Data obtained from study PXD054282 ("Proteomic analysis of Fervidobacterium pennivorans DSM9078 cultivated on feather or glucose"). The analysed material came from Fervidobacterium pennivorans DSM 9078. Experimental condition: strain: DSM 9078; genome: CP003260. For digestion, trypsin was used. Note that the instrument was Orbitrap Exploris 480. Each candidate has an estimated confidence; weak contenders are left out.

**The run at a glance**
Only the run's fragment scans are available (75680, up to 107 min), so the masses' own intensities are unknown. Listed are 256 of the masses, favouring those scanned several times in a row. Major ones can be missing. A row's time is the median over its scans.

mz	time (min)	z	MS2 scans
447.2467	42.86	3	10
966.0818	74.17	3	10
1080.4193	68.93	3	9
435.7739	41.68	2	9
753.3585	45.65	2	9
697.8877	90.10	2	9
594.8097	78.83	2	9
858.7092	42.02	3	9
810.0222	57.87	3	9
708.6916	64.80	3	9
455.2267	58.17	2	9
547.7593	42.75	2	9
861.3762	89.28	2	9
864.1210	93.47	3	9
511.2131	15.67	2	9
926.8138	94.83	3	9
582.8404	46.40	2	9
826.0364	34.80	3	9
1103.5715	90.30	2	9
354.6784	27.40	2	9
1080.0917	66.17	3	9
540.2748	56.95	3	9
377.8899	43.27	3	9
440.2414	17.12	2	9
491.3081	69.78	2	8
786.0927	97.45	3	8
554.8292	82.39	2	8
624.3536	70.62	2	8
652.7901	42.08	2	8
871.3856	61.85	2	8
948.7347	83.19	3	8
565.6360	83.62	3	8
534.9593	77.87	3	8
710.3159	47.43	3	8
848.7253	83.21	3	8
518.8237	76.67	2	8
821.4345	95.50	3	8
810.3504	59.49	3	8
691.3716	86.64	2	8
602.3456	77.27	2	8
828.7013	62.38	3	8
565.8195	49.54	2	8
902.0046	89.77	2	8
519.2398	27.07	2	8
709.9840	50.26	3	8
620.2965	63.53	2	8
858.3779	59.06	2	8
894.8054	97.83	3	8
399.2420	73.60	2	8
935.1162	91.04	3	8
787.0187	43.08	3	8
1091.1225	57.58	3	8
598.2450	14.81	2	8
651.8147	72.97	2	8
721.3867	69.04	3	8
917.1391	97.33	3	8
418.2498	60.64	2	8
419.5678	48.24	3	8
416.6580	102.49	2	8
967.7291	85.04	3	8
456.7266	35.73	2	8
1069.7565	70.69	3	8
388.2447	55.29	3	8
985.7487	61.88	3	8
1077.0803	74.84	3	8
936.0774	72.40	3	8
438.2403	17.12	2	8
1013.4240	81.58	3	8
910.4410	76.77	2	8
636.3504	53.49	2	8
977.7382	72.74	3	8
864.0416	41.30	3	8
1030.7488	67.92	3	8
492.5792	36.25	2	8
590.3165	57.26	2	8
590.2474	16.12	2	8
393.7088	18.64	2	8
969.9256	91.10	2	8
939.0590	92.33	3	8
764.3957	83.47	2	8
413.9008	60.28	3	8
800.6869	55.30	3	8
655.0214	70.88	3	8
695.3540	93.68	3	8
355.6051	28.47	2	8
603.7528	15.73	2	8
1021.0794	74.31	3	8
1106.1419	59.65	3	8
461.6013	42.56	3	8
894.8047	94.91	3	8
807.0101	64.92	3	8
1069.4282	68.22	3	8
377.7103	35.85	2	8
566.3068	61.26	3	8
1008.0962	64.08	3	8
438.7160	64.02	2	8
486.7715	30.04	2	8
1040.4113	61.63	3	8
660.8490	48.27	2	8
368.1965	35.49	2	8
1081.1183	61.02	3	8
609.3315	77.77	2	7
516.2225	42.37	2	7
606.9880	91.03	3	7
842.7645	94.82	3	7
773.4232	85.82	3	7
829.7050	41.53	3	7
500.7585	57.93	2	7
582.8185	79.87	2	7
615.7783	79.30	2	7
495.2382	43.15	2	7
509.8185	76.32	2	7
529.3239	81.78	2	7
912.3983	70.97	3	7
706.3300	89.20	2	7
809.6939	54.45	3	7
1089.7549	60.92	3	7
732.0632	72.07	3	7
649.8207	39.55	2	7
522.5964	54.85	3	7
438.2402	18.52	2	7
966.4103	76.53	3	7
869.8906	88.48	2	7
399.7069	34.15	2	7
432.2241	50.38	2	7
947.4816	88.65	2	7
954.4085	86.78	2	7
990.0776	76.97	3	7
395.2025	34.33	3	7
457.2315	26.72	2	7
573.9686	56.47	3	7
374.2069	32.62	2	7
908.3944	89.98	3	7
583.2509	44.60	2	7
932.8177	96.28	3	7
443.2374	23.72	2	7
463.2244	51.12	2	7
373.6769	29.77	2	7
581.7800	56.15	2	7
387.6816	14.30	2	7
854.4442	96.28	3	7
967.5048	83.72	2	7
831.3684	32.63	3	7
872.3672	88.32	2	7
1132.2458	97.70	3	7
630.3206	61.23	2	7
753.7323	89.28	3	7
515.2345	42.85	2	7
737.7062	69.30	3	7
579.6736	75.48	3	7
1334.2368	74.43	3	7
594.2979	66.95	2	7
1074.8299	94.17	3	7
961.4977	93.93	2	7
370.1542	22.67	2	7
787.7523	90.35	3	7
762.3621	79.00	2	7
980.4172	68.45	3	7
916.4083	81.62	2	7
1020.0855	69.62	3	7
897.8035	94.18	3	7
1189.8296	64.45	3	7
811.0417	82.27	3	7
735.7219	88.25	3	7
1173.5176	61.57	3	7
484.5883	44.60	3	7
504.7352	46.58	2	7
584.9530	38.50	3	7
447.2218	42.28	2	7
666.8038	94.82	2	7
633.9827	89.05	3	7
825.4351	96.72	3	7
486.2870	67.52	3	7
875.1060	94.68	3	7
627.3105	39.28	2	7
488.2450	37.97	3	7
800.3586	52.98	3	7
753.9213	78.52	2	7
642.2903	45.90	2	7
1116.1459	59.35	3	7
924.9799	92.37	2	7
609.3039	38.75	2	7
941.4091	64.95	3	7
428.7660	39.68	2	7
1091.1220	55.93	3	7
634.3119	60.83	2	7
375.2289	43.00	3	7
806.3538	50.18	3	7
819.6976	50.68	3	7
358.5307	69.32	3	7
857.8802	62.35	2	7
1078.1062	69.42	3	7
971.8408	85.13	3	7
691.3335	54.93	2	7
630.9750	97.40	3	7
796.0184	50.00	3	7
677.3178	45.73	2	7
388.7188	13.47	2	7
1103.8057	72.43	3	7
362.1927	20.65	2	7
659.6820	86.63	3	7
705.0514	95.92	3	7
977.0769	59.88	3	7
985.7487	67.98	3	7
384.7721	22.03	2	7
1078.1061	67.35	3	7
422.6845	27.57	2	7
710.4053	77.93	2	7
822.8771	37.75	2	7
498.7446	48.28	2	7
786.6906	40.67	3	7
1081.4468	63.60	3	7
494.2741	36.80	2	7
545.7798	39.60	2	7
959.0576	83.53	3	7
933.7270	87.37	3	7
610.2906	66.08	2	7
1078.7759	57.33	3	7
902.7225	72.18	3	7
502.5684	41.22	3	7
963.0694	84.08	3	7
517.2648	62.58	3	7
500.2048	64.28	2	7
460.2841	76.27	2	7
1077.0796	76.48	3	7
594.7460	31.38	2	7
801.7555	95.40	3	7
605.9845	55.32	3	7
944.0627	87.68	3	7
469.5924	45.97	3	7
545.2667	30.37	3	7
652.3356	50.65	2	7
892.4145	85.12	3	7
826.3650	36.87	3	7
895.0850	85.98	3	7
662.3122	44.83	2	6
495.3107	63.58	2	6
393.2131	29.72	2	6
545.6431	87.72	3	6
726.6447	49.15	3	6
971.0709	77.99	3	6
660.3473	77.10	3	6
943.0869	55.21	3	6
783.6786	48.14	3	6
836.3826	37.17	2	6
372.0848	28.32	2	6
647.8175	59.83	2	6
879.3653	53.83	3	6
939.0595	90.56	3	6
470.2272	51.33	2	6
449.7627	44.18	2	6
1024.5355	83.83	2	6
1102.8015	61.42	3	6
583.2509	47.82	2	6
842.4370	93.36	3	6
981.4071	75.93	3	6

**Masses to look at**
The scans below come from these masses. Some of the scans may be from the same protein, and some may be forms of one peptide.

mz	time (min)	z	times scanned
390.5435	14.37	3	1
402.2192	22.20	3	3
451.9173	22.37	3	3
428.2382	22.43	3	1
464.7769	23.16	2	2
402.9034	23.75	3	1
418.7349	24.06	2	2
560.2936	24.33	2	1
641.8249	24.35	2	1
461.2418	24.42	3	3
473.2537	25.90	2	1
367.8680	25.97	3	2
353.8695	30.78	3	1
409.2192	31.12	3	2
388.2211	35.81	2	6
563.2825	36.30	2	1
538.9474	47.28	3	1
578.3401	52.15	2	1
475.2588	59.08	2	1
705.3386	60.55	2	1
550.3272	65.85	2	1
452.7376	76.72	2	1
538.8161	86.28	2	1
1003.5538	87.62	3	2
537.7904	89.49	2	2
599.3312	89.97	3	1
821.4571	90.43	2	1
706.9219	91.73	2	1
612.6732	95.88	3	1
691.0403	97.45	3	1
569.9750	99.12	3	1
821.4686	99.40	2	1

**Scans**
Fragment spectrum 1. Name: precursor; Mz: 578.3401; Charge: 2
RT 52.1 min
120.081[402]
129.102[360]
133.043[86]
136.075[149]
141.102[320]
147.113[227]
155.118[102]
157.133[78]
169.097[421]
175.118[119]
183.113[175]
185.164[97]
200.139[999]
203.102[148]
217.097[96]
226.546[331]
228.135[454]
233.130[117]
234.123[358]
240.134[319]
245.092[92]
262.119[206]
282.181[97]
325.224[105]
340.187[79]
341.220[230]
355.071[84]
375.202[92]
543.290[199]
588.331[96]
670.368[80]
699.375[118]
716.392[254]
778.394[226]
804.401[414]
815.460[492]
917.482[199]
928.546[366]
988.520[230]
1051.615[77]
Leading candidate: NLLVQQELAK, 99%
Protein: Carbamate kinase (Ferpe_2062, H9UF15)
Peak identities:
- 147.11: y1
- 588.33: y5
- 716.39: y6
- 815.46: y7
- 928.55: y8
- 228.14: b2
- 341.22: b3
- 129.10: y1-18
- 200.14: a2

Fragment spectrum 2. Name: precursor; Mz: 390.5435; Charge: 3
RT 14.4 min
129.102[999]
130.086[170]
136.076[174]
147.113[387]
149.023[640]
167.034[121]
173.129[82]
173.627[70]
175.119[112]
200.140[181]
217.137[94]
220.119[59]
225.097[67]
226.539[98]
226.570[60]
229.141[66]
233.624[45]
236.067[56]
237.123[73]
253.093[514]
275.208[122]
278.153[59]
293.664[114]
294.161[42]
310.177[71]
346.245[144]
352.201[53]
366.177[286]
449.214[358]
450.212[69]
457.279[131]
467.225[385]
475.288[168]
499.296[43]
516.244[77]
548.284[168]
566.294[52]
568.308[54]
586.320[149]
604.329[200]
Leading candidate: DHLTVEEAKK, 99%
Protein: Carbamate kinase (Ferpe_2062, H9UF15)
Peak identities:
- 147.11: y1
- 275.21: y2
- 346.25: y3
- 173.63: y3(2+)
- 475.29: y4
- 604.33: y5
- 352.20: y6(2+)
- 253.09: b2
- 366.18: b3
- 467.23: b4
- 566.29: b5
- 129.10: y1-18
- 130.09: y1-17
- 457.28: y4-18
- 229.14: y4-18(2+)
- 586.32: y5-18
- 293.66: y5-18(2+)
- 449.21: b4-18
- 548.28: b5-18
- 225.10: a2
- 200.14: internal-AK

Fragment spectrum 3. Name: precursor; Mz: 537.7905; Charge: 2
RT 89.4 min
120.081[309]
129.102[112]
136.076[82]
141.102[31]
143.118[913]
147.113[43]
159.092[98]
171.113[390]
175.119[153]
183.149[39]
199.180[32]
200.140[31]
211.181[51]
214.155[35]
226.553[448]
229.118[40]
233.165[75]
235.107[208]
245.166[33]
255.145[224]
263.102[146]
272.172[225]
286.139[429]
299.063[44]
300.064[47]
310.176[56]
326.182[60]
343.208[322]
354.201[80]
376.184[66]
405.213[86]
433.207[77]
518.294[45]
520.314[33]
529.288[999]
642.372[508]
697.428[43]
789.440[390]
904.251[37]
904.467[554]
Leading candidate: GLDFLWAPR, 99%
Protein: Transporter (Ferpe_1820, H9UEC8)
Peak identities:
- 175.12: y1
- 272.17: y2
- 343.21: y3
- 529.29: y4
- 642.37: y5
- 789.44: y6
- 904.47: y7
- 171.11: b2
- 286.14: b3
- 433.21: b4
- 255.15: y2-17
- 326.18: y3-17
- 143.12: a2
- 405.21: a4
- 229.12: internal-LD
- 235.11: internal-DF-28
- 263.10: internal-DF
- 376.18: internal-LDF
- 120.08: immonium F
- 159.09: immonium W

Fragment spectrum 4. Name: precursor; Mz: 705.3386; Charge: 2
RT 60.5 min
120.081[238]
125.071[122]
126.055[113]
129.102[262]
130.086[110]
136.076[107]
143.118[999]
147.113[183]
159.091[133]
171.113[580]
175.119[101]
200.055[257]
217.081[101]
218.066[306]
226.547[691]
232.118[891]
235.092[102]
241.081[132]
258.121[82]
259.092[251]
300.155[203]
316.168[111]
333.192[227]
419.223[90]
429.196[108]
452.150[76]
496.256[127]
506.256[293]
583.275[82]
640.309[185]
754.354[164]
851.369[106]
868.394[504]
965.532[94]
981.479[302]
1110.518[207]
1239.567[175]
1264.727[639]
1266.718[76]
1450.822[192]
Leading candidate: GLEEINNGSYWK, 99%
Protein: Transporter (Ferpe_1820, H9UEC8)
Peak identities:
- 147.11: y1
- 333.19: y2
- 496.26: y3
- 640.31: y5
- 754.35: y6
- 868.39: y7
- 981.48: y8
- 1110.52: y9
- 1239.57: y10
- 171.11: b2
- 300.16: b3
- 429.20: b4
- 129.10: y1-18
- 130.09: y1-17
- 316.17: y2-17
- 851.37: y7-17
- 143.12: a2
- 241.08: internal-EE-18
- 259.09: internal-EE
- 136.08: immonium Y
- 159.09: immonium W

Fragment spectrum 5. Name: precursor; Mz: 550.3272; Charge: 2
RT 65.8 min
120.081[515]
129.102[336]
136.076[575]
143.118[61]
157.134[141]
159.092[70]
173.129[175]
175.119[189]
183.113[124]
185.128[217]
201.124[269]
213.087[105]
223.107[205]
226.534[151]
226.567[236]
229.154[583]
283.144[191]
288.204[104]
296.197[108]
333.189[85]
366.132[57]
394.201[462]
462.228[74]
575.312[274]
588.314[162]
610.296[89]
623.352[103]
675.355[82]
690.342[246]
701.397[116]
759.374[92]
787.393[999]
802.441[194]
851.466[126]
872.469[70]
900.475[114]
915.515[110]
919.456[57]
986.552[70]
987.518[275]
Leading candidate: IALTLGNELR, 99%
Protein: Carbamate kinase (Ferpe_2062, H9UF15)
Peak identities:
- 175.12: y1
- 288.20: y2
- 588.31: y5
- 701.40: y6
- 802.44: y7
- 915.52: y8
- 986.55: y9
- 185.13: b2
- 157.13: a2

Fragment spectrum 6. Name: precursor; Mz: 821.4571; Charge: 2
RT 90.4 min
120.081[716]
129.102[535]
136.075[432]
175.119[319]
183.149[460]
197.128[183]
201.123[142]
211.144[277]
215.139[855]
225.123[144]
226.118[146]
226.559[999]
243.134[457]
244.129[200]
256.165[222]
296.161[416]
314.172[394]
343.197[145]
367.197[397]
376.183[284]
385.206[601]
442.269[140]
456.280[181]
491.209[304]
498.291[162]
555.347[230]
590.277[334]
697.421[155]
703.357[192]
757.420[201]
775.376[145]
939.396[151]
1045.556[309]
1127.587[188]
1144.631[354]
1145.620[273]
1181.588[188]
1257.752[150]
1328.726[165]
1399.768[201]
Leading candidate: EIAAIVTQIIVDKND, 99%
Protein: Carbamate kinase (Ferpe_2062, H9UF15)
Peak identities:
- 376.18: y3
- 491.21: y4
- 590.28: y5
- 703.36: y6
- 1045.56: y9
- 1144.63: y10
- 1328.73: y12
- 1399.77: y13
- 243.13: b2
- 314.17: b3
- 385.21: b4
- 498.29: b5
- 1127.59: y10-17
- 225.12: b2-18
- 296.16: b3-18
- 367.20: b4-18
- 215.14: a2
- 201.12: internal-VT
- 244.13: internal-DK
- 256.17: internal-IAA
- 343.20: internal-TQI
- 456.28: internal-TQII

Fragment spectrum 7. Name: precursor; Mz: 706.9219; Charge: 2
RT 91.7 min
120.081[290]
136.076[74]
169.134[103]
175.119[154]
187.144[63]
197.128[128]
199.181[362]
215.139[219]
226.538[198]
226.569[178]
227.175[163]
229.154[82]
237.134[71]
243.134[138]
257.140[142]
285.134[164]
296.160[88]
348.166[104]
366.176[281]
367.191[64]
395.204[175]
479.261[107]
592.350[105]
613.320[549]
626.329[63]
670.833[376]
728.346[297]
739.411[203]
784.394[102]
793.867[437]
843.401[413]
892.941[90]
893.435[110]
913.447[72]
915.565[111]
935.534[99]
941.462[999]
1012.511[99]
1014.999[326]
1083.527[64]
Leading candidate: EIAAIVTQIIVDK, 60% / something else, 40%
Protein: Carbamate kinase (Ferpe_2062, H9UF15), if the peptide is right
Peak identities:
- 915.57: y8
- 243.13: b2
- 296.16: b3-18
- 367.19: b4-18
- 215.14: a2

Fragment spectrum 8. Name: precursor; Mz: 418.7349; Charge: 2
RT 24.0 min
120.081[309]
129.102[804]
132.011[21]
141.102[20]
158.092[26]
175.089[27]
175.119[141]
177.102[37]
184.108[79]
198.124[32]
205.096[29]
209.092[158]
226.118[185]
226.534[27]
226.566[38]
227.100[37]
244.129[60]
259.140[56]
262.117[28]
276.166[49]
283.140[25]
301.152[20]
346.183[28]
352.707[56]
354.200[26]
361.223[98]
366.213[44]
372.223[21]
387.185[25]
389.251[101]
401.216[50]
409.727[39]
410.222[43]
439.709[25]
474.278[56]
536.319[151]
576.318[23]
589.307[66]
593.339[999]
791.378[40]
Leading candidate: DKGFLTR, 99%
Protein: Small ribosomal subunit protein uS9 (rpsI, H9U9R5)
Peak identities:
- 175.12: y1
- 276.17: y2
- 389.25: y3
- 536.32: y4
- 593.34: y5
- 361.22: y6(2+)
- 244.13: b2
- 301.15: b3
- 158.09: y1-17
- 259.14: y2-17
- 372.22: y3-17
- 576.32: y5-17
- 352.71: y6-17(2+)
- 226.12: b2-18
- 227.10: b2-17
- 283.14: b3-18
- 409.73: precursor-18(2+)
- 410.22: precursor-17(2+)
- 177.10: internal-GF-28
- 205.10: internal-GF
- 120.08: immonium F

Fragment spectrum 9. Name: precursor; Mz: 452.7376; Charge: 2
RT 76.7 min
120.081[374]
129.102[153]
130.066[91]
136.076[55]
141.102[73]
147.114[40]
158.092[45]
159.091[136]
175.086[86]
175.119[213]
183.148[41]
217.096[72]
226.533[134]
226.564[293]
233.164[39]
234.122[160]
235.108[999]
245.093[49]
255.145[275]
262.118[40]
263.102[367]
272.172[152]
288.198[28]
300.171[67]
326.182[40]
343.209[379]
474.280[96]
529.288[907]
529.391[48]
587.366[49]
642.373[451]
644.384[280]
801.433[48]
Against scan 3, the neutral mass is about 170.11 Da lighter. Recurring here: scan 3's y1, y2, y3, y4 and y5. Moved by the same mass: scan 3's b4 to 263.10 (b2 here).
Leading candidate: DFLWAPR, 99%
Protein: Transporter (Ferpe_1820, H9UEC8)
Peak identities:
- 175.12: y1
- 272.17: y2
- 343.21: y3
- 529.29: y4
- 642.37: y5
- 263.10: b2
- 158.09: y1-17
- 255.15: y2-17
- 326.18: y3-17
- 245.09: b2-18
- 235.11: a2
- 300.17: internal-LW
- 120.08: immonium F
- 159.09: immonium W

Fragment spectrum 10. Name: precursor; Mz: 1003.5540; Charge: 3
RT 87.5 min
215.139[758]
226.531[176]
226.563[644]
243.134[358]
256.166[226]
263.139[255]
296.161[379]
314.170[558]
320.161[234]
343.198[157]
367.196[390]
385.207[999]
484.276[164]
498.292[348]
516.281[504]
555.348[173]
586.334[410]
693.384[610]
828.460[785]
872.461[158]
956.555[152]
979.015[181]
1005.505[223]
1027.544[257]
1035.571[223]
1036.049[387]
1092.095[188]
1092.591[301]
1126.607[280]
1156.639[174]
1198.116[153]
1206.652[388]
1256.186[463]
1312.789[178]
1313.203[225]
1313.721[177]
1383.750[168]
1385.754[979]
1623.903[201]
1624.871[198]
Against scan 6, the neutral mass is about 1366.74 Da heavier. Recurring here: that scan's b2, b3, b4 and b5.
Leading candidate: EIAAIVTQIIVDKNDPGFQKPSKPVGPF, 99%
Protein: Carbamate kinase (Ferpe_2062, H9UF15)
Peak identities:
- 263.14: y2
- 320.16: y3
- 516.28: y5
- 828.46: y8
- 956.56: y9
- 1385.75: y13
- 693.38: y13(2+)
- 979.02: y18(2+)
- 1092.10: y20(2+)
- 1206.65: y22(2+)
- 1256.19: y23(2+)
- 1383.75: y26(2+)
- 243.13: b2
- 314.17: b3
- 385.21: b4
- 498.29: b5
- 1623.90: b15
- 296.16: b3-18
- 367.20: b4-18
- 215.14: a2
- 256.17: internal-IAA
- 343.20: internal-TQI
- 1092.59: y20(2+)+i

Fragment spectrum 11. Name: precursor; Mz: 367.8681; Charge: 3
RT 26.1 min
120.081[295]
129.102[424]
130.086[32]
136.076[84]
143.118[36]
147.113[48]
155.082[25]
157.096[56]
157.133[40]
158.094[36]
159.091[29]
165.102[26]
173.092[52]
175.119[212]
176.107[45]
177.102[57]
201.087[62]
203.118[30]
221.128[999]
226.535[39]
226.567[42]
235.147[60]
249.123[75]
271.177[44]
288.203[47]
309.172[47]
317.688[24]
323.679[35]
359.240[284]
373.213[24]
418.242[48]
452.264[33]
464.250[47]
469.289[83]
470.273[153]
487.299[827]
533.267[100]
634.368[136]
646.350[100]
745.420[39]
Leading candidate: GVEAVIDKDR, 99%
Protein: Carbamate kinase (Ferpe_2062, H9UF15)
Peak identities:
- 175.12: y1
- 418.24: y3
- 533.27: y4
- 646.35: y5
- 323.68: y5(2+)
- 745.42: y6
- 373.21: y6(2+)
- 157.10: b2
- 158.09: y1-17
- 129.10: a2

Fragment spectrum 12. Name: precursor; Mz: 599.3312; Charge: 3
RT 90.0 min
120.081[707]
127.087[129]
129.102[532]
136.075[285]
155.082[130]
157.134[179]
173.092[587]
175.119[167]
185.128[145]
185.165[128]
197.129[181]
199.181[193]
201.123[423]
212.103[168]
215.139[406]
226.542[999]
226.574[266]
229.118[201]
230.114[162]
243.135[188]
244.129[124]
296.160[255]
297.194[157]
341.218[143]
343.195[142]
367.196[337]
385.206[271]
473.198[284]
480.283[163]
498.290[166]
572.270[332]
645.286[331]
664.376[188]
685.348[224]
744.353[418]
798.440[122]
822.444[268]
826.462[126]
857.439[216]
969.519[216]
Against scan 6, the neutral mass is about 154.07 Da heavier. Recurring here: scan 6's b2, b4 and b5. Shifted by that mass: that scan's y4 to 645.29 (y6 here), y5 to 744.35 (y7 here), y6 to 857.44 (y8 here).
Leading candidate: EIAAIVTQIIVDKNDPG, 99%
Protein: Carbamate kinase (Ferpe_2062, H9UF15)
Peak identities:
- 173.09: y2
- 645.29: y6
- 744.35: y7
- 857.44: y8
- 243.14: b2
- 385.21: b4
- 498.29: b5
- 826.46: b8
- 155.08: y2-18
- 296.16: b3-18
- 367.20: b4-18
- 480.28: b5-18
- 215.14: a2
- 343.20: internal-TQI
- 473.20: internal-DKND

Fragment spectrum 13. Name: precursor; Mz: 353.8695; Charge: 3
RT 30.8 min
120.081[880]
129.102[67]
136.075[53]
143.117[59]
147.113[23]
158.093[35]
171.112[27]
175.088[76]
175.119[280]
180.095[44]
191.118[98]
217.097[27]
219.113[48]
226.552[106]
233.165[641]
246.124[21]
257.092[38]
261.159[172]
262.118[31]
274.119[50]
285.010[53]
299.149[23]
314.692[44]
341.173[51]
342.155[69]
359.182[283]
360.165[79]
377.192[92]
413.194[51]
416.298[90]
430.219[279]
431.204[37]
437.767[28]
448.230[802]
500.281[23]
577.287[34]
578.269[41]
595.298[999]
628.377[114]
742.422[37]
Leading candidate: VAFNPDLRK, 70% / something else, 30%
Protein: Small ribosomal subunit protein uS9 (rpsI, H9U9R5), if the peptide is right
Peak identities:
- 147.11: y1
- 416.30: y3
- 628.38: y5
- 314.69: y5(2+)
- 742.42: y6
- 171.11: b2
- 129.10: y1-18
- 143.12: a2
- 120.08: immonium F

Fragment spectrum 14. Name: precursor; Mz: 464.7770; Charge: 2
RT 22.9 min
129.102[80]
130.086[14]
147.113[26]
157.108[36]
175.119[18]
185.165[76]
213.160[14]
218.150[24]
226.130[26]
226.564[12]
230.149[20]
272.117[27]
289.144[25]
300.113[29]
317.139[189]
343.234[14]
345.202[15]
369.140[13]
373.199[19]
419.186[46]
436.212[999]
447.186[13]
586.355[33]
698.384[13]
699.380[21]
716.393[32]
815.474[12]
Leading candidate: LVQQELAK, 85% / something else, 15%
Protein: Carbamate kinase (Ferpe_2062, H9UF15)
Peak identities:
- 147.11: y1
- 218.15: y2
- 716.39: y6
- 213.16: b2
- 129.10: y1-18
- 130.09: y1-17
- 698.38: y6-18
- 185.17: a2

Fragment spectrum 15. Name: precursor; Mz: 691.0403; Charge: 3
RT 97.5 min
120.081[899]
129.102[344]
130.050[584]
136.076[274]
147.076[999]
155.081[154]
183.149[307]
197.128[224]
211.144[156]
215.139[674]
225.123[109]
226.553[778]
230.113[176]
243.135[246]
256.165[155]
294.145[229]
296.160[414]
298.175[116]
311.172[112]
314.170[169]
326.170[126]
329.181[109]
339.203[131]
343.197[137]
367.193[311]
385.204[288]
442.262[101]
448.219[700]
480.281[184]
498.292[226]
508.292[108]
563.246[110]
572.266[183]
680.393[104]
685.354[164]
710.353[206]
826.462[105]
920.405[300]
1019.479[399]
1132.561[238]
Compared with scan 12, the neutral mass is about 275.13 Da heavier. The peaks in common include that scan's b2, b4, b5 and b8. Moved by the same mass: that scan's y2 to 448.22 (y4 here), y6 to 920.41 (y8 here), y7 to 1019.48 (y9 here), y8 to 1132.56 (y10 here).
Leading candidate: EIAAIVTQIIVDKNDPGFQ, 99%
Protein: Carbamate kinase (Ferpe_2062, H9UF15)
Peak identities:
- 147.08: y1
- 294.15: y2
- 448.22: y4
- 563.25: y5
- 920.41: y8
- 1019.48: y9
- 1132.56: y10
- 243.14: b2
- 314.17: b3
- 385.20: b4
- 498.29: b5
- 826.46: b8
- 130.05: y1-17
- 225.12: b2-18
- 296.16: b3-18
- 367.19: b4-18
- 480.28: b5-18
- 680.39: b7-18
- 215.14: a2
- 155.08: internal-PG
- 230.11: internal-TQ
- 256.17: internal-IAA
- 311.17: internal-VTQ-18
- 329.18: internal-VTQ
- 343.20: internal-TQI
- 120.08: immonium F

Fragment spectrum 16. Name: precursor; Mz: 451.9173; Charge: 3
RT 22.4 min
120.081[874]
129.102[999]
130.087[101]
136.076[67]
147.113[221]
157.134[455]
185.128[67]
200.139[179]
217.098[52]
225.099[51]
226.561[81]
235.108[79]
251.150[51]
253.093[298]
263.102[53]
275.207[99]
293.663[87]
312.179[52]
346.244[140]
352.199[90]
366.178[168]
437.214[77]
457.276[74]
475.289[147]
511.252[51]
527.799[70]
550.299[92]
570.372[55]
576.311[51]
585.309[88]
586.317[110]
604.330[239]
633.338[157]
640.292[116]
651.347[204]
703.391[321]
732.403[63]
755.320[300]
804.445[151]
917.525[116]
Leading candidate: ALDHLTVEEAKK, 50% / AIDHLTVEEAKK, 50%
Protein: Carbamate kinase (Ferpe_2062, H9UF15)
Peak identities (best match):
- 147.11: y1
- 275.21: y2
- 346.24: y3
- 475.29: y4
- 604.33: y5
- 703.39: y6
- 352.20: y6(2+)
- 804.45: y7
- 917.53: y8
- 527.80: y9(2+)
- 585.31: y10(2+)
- 185.13: b2
- 437.21: b4
- 550.30: b5
- 651.35: b6
- 129.10: y1-18
- 130.09: y1-17
- 457.28: y4-18
- 586.32: y5-18
- 293.66: y5-18(2+)
- 576.31: y10-18(2+)
- 633.34: b6-18
- 732.40: b7-18
- 157.13: a2
- 200.14: internal-AK
- 225.10: internal-DH-28
- 251.15: internal-HL
- 253.09: internal-DH
- 366.18: internal-LDH

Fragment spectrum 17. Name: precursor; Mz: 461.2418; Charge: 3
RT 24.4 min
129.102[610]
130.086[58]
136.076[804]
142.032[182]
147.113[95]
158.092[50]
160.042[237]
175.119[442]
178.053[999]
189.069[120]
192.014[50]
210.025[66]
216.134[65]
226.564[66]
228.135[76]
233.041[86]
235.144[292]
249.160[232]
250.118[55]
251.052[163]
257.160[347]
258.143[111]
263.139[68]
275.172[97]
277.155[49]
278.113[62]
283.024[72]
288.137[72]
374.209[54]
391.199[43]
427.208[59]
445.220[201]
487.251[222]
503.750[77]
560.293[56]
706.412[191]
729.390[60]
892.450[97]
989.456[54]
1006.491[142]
Leading candidate: VYINYNKPDQK, 99%
Protein: Carbamate kinase (Ferpe_2062, H9UF15)
Peak identities:
- 147.11: y1
- 275.17: y2
- 487.25: y4
- 729.39: y6
- 892.45: y7
- 1006.49: y8
- 503.75: y8(2+)
- 560.29: y9(2+)
- 263.14: b2
- 129.10: y1-18
- 130.09: y1-17
- 257.16: y2-18
- 258.14: y2-17
- 235.14: a2
- 391.20: internal-YIN
- 136.08: immonium Y

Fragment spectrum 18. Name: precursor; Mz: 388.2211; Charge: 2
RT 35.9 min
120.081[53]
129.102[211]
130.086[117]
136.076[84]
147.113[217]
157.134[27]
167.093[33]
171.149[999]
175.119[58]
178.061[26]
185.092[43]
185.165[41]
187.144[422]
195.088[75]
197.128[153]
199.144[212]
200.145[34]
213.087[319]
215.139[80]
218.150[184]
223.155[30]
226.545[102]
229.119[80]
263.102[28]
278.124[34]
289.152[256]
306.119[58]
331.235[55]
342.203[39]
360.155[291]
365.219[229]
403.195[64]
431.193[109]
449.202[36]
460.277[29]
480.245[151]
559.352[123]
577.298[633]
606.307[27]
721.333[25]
Leading candidate: VVPDFAK, 99%
Protein: Transporter (Ferpe_1820, H9UEC8)
Peak identities:
- 147.11: y1
- 218.15: y2
- 365.22: y3
- 480.25: y4
- 577.30: y5
- 289.15: y5(2+)
- 199.14: b2
- 129.10: y1-18
- 130.09: y1-17
- 171.15: a2
- 185.09: internal-PD-28
- 197.13: internal-VP
- 213.09: internal-PD
- 263.10: internal-DF
- 360.16: internal-PDF
- 431.19: internal-PDFA
- 120.08: immonium F

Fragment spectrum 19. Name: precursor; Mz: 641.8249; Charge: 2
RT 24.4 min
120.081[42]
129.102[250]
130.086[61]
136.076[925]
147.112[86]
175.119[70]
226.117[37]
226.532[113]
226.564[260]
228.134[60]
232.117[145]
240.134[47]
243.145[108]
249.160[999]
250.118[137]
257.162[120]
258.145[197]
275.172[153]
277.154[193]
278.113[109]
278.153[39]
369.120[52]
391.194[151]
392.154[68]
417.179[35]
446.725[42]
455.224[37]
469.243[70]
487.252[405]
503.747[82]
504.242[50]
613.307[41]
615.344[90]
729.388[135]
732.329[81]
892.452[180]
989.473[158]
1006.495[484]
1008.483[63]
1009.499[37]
Against scan 17, this peptide measures about 99.07 Da lighter. The peaks in common include scan 17's y1, y2, y4, y6, y7, y8 and y8(2+).
Leading candidate: YINYNKPDQK, 99%
Protein: Carbamate kinase (Ferpe_2062, H9UF15)
Peak identities:
- 147.11: y1
- 275.17: y2
- 487.25: y4
- 615.34: y5
- 729.39: y6
- 892.45: y7
- 446.73: y7(2+)
- 1006.50: y8
- 503.75: y8(2+)
- 277.15: b2
- 391.19: b3
- 1008.48: b8
- 129.10: y1-18
- 130.09: y1-17
- 257.16: y2-18
- 258.15: y2-17
- 469.24: y4-18
- 989.47: y8-17
- 249.16: a2
- 228.13: internal-IN
- 243.15: internal-NK
- 250.12: internal-NY-28
- 278.11: internal-NY
- 392.15: internal-NYN
- 455.22: internal-NKPD
- 136.08: immonium Y

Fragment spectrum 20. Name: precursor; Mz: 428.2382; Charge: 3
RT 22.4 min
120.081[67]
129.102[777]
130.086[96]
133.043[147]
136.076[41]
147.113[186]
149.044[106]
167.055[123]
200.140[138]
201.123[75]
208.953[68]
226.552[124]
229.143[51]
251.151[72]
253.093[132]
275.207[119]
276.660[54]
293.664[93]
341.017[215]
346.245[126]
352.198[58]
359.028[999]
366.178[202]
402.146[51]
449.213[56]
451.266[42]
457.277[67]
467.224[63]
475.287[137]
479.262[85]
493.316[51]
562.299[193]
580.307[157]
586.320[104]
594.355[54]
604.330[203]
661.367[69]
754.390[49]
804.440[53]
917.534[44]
Leading candidate: LDHLTVEEAKK, 50% / IDHLTVEEAKK, 50%
Protein: Carbamate kinase (Ferpe_2062, H9UF15)
Peak identities (best match):
- 147.11: y1
- 275.21: y2
- 346.25: y3
- 475.29: y4
- 604.33: y5
- 352.20: y6(2+)
- 804.44: y7
- 917.53: y8
- 366.18: b3
- 479.26: b4
- 580.31: b5
- 129.10: y1-18
- 130.09: y1-17
- 457.28: y4-18
- 229.14: y4-18(2+)
- 586.32: y5-18
- 293.66: y5-18(2+)
- 562.30: b5-18
- 661.37: b6-18
- 201.12: a2
- 451.27: a4
- 467.22: internal-DHLT

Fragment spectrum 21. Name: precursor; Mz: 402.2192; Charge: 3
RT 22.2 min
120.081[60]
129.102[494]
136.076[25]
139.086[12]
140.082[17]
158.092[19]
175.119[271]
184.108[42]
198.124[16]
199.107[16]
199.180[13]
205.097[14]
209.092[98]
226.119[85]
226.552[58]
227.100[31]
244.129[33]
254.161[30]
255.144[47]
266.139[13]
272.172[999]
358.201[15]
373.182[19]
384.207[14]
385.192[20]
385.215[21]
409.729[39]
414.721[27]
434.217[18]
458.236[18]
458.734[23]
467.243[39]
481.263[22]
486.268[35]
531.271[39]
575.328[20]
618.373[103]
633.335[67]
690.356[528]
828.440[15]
Leading candidate: DKGFLTRDPR, 85% / something else, 15%
Protein: Small ribosomal subunit protein uS9 (rpsI, H9U9R5)
Peak identities:
- 175.12: y1
- 272.17: y2
- 481.26: y8(2+)
- 244.13: b2
- 409.73: b7(2+)
- 467.24: b8(2+)
- 158.09: y1-17
- 254.16: y2-18
- 255.14: y2-17
- 226.12: b2-18
- 227.10: b2-17
- 458.24: b8-18(2+)
- 458.73: b8-17(2+)
- 205.10: internal-GF
- 373.18: internal-TRD
- 486.27: internal-LTRD
- 120.08: immonium F

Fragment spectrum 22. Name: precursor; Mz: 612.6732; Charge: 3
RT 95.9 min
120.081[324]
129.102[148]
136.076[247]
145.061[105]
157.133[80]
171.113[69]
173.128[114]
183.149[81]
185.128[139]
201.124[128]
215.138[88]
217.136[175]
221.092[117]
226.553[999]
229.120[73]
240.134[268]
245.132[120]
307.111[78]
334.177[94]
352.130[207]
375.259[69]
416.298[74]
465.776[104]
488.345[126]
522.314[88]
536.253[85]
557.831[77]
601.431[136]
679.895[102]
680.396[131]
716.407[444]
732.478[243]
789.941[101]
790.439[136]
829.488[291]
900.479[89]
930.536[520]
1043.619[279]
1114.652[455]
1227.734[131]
Leading candidate: GSLGYMIALTLGNELRK, 99%
Protein: Carbamate kinase (Ferpe_2062, H9UF15)
Peak identities:
- 416.30: y3
- 716.41: y6
- 829.49: y7
- 930.54: y8
- 465.78: y8(2+)
- 1043.62: y9
- 522.31: y9(2+)
- 1114.65: y10
- 557.83: y10(2+)
- 1227.73: y11
- 679.90: y12(2+)
- 789.94: y14(2+)
- 145.06: b2
- 129.10: y1-18
- 240.13: b3-18
- 157.13: internal-IA-28
- 171.11: internal-LG
- 173.13: internal-SL-28
- 185.13: internal-IA
- 201.12: internal-SL
- 215.14: internal-LT
- 217.14: internal-MI-28
- 221.09: internal-GY
- 245.13: internal-MI
- 334.18: internal-LGY
- 352.13: internal-GYM
- 136.08: immonium Y
- 680.40: y12(2+)+i
- 790.44: y14(2+)+i

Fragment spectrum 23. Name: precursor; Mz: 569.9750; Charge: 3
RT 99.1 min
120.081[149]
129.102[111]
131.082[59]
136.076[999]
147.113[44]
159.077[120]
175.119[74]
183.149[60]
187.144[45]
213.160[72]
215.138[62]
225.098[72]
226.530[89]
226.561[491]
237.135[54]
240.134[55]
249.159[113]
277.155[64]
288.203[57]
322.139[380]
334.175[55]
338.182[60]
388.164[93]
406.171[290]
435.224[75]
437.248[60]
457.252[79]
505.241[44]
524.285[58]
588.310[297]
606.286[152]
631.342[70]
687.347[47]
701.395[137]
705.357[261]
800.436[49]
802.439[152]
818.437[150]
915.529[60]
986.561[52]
Relative to scan 22, the neutral mass is about 128.09 Da lighter. Moved by the same mass: scan 22's y3 to 288.20 (y2 here), y6 to 588.31 (y5 here), y7 to 701.40 (y6 here), y8 to 802.44 (y7 here), y9 to 915.53 (y8 here).
Leading candidate: GSLGYMIALTLGNELR, 90%
Protein: Carbamate kinase (Ferpe_2062, H9UF15)
Peak identities:
- 175.12: y1
- 288.20: y2
- 588.31: y5
- 701.40: y6
- 802.44: y7
- 915.53: y8
- 986.56: y9
- 240.13: b3-18
- 334.18: internal-LGY
- 136.08: immonium Y

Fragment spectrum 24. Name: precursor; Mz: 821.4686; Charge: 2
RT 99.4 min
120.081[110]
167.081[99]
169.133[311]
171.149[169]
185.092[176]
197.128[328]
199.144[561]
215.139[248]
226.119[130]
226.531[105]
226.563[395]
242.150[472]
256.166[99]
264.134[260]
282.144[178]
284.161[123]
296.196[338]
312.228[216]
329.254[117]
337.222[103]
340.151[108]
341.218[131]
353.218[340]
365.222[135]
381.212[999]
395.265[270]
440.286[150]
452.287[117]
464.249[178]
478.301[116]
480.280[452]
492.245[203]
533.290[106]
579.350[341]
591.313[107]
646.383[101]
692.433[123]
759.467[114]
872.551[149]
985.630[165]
Leading candidate: EIDADILIILTGVEK, 90%
Protein: Carbamate kinase (Ferpe_2062, H9UF15)
Peak identities:
- 533.29: y5
- 646.38: y6
- 759.47: y7
- 872.55: y8
- 985.63: y9
- 340.15: b3-18
- 215.14: a2

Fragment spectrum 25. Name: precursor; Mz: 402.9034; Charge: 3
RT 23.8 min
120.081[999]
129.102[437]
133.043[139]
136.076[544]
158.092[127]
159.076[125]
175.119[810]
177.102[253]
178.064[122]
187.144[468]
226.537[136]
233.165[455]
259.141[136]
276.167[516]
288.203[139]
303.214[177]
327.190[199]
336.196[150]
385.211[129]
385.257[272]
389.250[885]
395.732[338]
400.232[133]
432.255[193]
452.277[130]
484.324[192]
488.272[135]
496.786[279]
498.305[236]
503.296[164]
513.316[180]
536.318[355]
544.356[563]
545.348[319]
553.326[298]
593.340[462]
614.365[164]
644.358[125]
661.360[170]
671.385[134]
Relative to scan 8, this peptide measures about 370.23 Da heavier. Recurring here: scan 8's y1, y2, y3, y4 and y5. Moved by the same mass: that scan's b2 to 614.37 (b5 here), b3 to 671.39 (b6 here).
Leading candidate: TLRDKGFLTR, 99%
Protein: Small ribosomal subunit protein uS9 (rpsI, H9U9R5)
Peak identities:
- 175.12: y1
- 276.17: y2
- 389.25: y3
- 536.32: y4
- 593.34: y5
- 496.79: y8(2+)
- 553.33: y9(2+)
- 614.37: b5
- 671.39: b6
- 336.20: b6(2+)
- 158.09: y1-17
- 259.14: y2-17
- 488.27: y8-17(2+)
- 327.19: b6-18(2+)
- 187.14: a2
- 400.23: internal-RDK
- 513.32: internal-LRDK
- 120.08: immonium F

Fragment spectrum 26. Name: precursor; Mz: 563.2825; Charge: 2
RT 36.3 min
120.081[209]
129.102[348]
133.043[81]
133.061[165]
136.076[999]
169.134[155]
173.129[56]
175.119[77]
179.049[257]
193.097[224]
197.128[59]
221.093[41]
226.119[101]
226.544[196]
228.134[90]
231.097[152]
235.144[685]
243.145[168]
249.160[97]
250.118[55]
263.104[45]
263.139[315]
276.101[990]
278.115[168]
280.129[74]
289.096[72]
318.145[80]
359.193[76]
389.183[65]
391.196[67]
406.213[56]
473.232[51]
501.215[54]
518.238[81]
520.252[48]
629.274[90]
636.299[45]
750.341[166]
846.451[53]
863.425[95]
Relative to scan 17, the neutral mass is about 256.15 Da lighter. Shared peaks include scan 17's b2. Moved by the same mass: scan 17's y4 to 231.10 (y2 here), y6 to 473.23 (y4 here), y7 to 636.30 (y5 here), y8 to 750.34 (y6 here).
Leading candidate: VYINYNKPD, 99%
Protein: Carbamate kinase (Ferpe_2062, H9UF15)
Peak identities:
- 231.10: y2
- 359.19: y3
- 473.23: y4
- 636.30: y5
- 750.34: y6
- 863.43: y7
- 263.14: b2
- 235.14: a2
- 391.20: internal-YIN
- 520.25: internal-NYNK
- 136.08: immonium Y

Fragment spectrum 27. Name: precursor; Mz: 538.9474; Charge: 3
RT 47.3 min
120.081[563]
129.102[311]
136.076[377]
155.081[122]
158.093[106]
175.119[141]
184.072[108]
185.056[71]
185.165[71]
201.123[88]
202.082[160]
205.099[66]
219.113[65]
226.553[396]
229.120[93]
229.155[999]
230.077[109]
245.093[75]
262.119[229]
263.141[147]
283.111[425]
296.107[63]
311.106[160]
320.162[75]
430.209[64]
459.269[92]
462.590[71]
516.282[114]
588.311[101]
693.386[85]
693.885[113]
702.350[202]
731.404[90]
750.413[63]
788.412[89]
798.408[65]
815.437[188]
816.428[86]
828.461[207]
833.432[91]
Compared with scan 10, the neutral mass is about 1393.82 Da lighter. Shared peaks include scan 10's y2, y3, y5, y8 and y13(2+). Moved by the same mass: scan 10's b15 to 230.08 (b2 here).
Leading candidate: NDPGFQKPSKPVGPF, 90%
Protein: Carbamate kinase (Ferpe_2062, H9UF15)
Peak identities:
- 263.14: y2
- 320.16: y3
- 516.28: y5
- 731.40: y7
- 828.46: y8
- 693.39: y13(2+)
- 462.59: y13(3+)
- 230.08: b2
- 202.08: a2
- 430.21: internal-PGFQ
- 120.08: immonium F
- 693.89: y13(2+)+i

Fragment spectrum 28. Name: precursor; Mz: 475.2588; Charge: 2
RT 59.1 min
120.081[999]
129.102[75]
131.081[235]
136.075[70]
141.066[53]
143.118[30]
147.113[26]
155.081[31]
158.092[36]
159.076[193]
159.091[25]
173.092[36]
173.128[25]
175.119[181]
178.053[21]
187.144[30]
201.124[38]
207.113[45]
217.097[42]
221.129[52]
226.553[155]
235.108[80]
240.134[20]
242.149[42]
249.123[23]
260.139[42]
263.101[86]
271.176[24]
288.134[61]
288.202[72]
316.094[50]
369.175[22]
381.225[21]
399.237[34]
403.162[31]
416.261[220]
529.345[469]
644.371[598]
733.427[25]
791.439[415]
Leading candidate: GTFDIQIR, 99%
Protein: Small ribosomal subunit protein uS9 (rpsI, H9U9R5)
Peak identities:
- 175.12: y1
- 288.20: y2
- 416.26: y3
- 529.35: y4
- 644.37: y5
- 791.44: y6
- 159.08: b2
- 158.09: y1-17
- 271.18: y2-17
- 399.24: y3-17
- 141.07: b2-18
- 288.13: b3-18
- 403.16: b4-18
- 131.08: a2
- 221.13: internal-TF-28
- 235.11: internal-FD-28
- 242.15: internal-IQ
- 249.12: internal-TF
- 263.10: internal-FD
- 120.08: immonium F

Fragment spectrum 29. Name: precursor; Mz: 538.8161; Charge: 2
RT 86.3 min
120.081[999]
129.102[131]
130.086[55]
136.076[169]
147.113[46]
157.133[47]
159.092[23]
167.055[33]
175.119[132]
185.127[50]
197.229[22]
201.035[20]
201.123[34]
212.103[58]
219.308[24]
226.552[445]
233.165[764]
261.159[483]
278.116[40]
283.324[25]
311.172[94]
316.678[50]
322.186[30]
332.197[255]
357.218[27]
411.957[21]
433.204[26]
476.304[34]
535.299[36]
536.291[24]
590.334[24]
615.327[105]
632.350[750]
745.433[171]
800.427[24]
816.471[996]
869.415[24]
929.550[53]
Leading candidate: FIALPNVFR, 99%
Protein: Transporter (Ferpe_1820, H9UEC8)
Peak identities:
- 175.12: y1
- 322.19: y2
- 535.30: y4
- 632.35: y5
- 316.68: y5(2+)
- 745.43: y6
- 816.47: y7
- 929.55: y8
- 261.16: b2
- 332.20: b3
- 615.33: y5-17
- 233.17: a2
- 157.13: internal-IA-28
- 185.13: internal-IA
- 212.10: internal-PN
- 311.17: internal-PNV
- 120.08: immonium F

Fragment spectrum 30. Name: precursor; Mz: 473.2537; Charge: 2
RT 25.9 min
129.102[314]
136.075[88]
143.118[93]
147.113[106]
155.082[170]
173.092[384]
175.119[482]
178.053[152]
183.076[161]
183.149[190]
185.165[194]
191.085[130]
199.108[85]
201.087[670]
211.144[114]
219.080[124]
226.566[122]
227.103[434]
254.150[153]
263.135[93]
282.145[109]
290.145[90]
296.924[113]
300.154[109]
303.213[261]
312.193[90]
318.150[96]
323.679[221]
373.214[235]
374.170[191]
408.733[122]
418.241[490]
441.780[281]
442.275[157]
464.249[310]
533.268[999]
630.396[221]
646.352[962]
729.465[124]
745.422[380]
Compared with scan 11, this peptide measures about 156.09 Da lighter. The peaks in common include scan 11's y1, y3, y4, y5, y5(2+), y6 and y6(2+).
Leading candidate: EAVIDKDR, 99%
Protein: Carbamate kinase (Ferpe_2062, H9UF15)
Peak identities:
- 175.12: y1
- 290.15: y2
- 418.24: y3
- 533.27: y4
- 646.35: y5
- 323.68: y5(2+)
- 745.42: y6
- 373.21: y6(2+)
- 408.73: y7(2+)
- 201.09: b2
- 300.15: b3
- 183.08: b2-18
- 282.15: b3-18
- 173.09: a2
- 464.25: precursor-18(2+)

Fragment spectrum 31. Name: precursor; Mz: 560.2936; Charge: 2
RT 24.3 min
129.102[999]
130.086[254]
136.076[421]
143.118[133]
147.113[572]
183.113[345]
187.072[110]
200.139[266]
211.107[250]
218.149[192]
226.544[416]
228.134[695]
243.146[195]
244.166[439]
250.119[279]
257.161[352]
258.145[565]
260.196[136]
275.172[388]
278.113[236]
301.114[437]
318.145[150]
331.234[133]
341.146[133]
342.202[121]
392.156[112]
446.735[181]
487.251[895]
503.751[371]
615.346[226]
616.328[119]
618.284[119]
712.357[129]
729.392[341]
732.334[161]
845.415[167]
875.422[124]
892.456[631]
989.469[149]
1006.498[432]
Compared with scan 19, this peptide measures about 163.06 Da lighter. The peaks in common include scan 19's y2, y4, y5, y6, y7, y7(2+), y8 and y8(2+). Moved by the same mass: that scan's b3 to 228.13 (b2 here), b8 to 845.42 (b7 here).
Leading candidate: INYNKPDQK, 99%
Protein: Carbamate kinase (Ferpe_2062, H9UF15)
Peak identities:
- 147.11: y1
- 275.17: y2
- 487.25: y4
- 615.35: y5
- 729.39: y6
- 892.46: y7
- 446.74: y7(2+)
- 1006.50: y8
- 503.75: y8(2+)
- 228.13: b2
- 845.42: b7
- 129.10: y1-18
- 130.09: y1-17
- 257.16: y2-18
- 258.15: y2-17
- 712.36: y6-17
- 875.42: y7-17
- 989.47: y8-17
- 211.11: b2-17
- 200.14: a2
- 243.15: internal-NK
- 250.12: internal-NY-28
- 278.11: internal-NY
- 341.15: internal-PDQ
- 392.16: internal-NYN
- 136.08: immonium Y

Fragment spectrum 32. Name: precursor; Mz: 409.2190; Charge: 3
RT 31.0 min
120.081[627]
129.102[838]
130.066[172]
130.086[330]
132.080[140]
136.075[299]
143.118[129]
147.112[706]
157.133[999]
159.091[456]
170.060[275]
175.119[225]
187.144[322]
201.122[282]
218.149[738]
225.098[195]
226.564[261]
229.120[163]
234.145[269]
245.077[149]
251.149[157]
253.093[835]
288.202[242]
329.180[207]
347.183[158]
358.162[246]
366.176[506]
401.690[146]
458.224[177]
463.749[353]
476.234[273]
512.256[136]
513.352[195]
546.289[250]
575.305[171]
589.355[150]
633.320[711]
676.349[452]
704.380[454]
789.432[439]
Leading candidate: ALDHLTVEEAK, 50% / AIDHLTVEEAK, 50%
Protein: Carbamate kinase (Ferpe_2062, H9UF15)
Peak identities (best match):
- 147.11: y1
- 218.15: y2
- 476.23: y4
- 575.31: y5
- 676.35: y6
- 789.43: y7
- 463.75: y8(2+)
- 129.10: y1-18
- 130.09: y1-17
- 201.12: y2-17
- 329.18: y3-18
- 458.22: y4-18
- 512.26: y9-18(2+)
- 157.13: a2
- 358.16: internal-VEE
- 366.18: internal-LDH

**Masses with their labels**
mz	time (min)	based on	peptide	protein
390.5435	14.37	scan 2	DHLTVEEAKK	Carbamate kinase (H9UF15)
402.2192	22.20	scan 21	DKGFLTRDPR	rpsI
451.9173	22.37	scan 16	ALDHLTVEEAKK (I or L uncertain)	Carbamate kinase (H9UF15)
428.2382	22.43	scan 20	LDHLTVEEAKK (I or L uncertain)	Carbamate kinase (H9UF15)
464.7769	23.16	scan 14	LVQQELAK	Carbamate kinase (H9UF15)
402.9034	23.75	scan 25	TLRDKGFLTR	rpsI
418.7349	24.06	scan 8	DKGFLTR	rpsI
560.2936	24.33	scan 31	INYNKPDQK	Carbamate kinase (H9UF15)
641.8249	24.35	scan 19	YINYNKPDQK	Carbamate kinase (H9UF15)
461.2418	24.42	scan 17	VYINYNKPDQK	Carbamate kinase (H9UF15)
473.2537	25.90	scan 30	EAVIDKDR	Carbamate kinase (H9UF15)
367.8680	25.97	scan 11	GVEAVIDKDR	Carbamate kinase (H9UF15)
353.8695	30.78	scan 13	VAFNPDLRK (uncertain)	rpsI, if the peptide is right
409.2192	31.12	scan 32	ALDHLTVEEAK (I or L uncertain)	Carbamate kinase (H9UF15)
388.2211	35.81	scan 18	VVPDFAK	Transporter (H9UEC8)
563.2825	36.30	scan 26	VYINYNKPD	Carbamate kinase (H9UF15)
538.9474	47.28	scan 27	NDPGFQKPSKPVGPF	Carbamate kinase (H9UF15)
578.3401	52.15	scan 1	NLLVQQELAK	Carbamate kinase (H9UF15)
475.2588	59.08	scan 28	GTFDIQIR	rpsI
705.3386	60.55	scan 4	GLEEINNGSYWK	Transporter (H9UEC8)
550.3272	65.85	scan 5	IALTLGNELR	Carbamate kinase (H9UF15)
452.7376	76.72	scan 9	DFLWAPR	Transporter (H9UEC8)
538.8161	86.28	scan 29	FIALPNVFR	Transporter (H9UEC8)
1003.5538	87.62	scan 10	EIAAIVTQIIVDKNDPGFQKPSKPVGPF	Carbamate kinase (H9UF15)
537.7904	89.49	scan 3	GLDFLWAPR	Transporter (H9UEC8)
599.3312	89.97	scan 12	EIAAIVTQIIVDKNDPG	Carbamate kinase (H9UF15)
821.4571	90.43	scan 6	EIAAIVTQIIVDKND	Carbamate kinase (H9UF15)
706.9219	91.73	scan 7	EIAAIVTQIIVDK (uncertain)	Carbamate kinase (H9UF15), if the peptide is right
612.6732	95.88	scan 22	GSLGYMIALTLGNELRK	Carbamate kinase (H9UF15)
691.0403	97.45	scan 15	EIAAIVTQIIVDKNDPGFQ	Carbamate kinase (H9UF15)
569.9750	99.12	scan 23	GSLGYMIALTLGNELR	Carbamate kinase (H9UF15)
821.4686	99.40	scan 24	EIDADILIILTGVEK	Carbamate kinase (H9UF15)

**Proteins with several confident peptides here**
- Scans 1, 2, 5, 6, 10, 11, 12, 14, 15, 16, 17, 19, 20, 22, 23, 24, 26, 27, 30, 31 and 32: 21 peptides of Carbamate kinase (Ferpe_2062, H9UF15). These scans cover residues 58-67, 84-100, 106-133, 205-214 and 222-259 of its 311 residues. Scan 7 may belong here too.
- Scans 3, 4, 9, 18 and 29: 5 peptides of Transporter (Ferpe_1820, H9UEC8). These scans cover residues 233-241, 325-333, 440-451 and 488-494 of its 537 residues.
- Scans 8, 21, 25 and 28: 4 peptides of Small ribosomal subunit protein uS9 (rpsI, H9U9R5). These scans cover residues 61-68 and 99-111 of its 132 residues. Scan 13 may belong here too.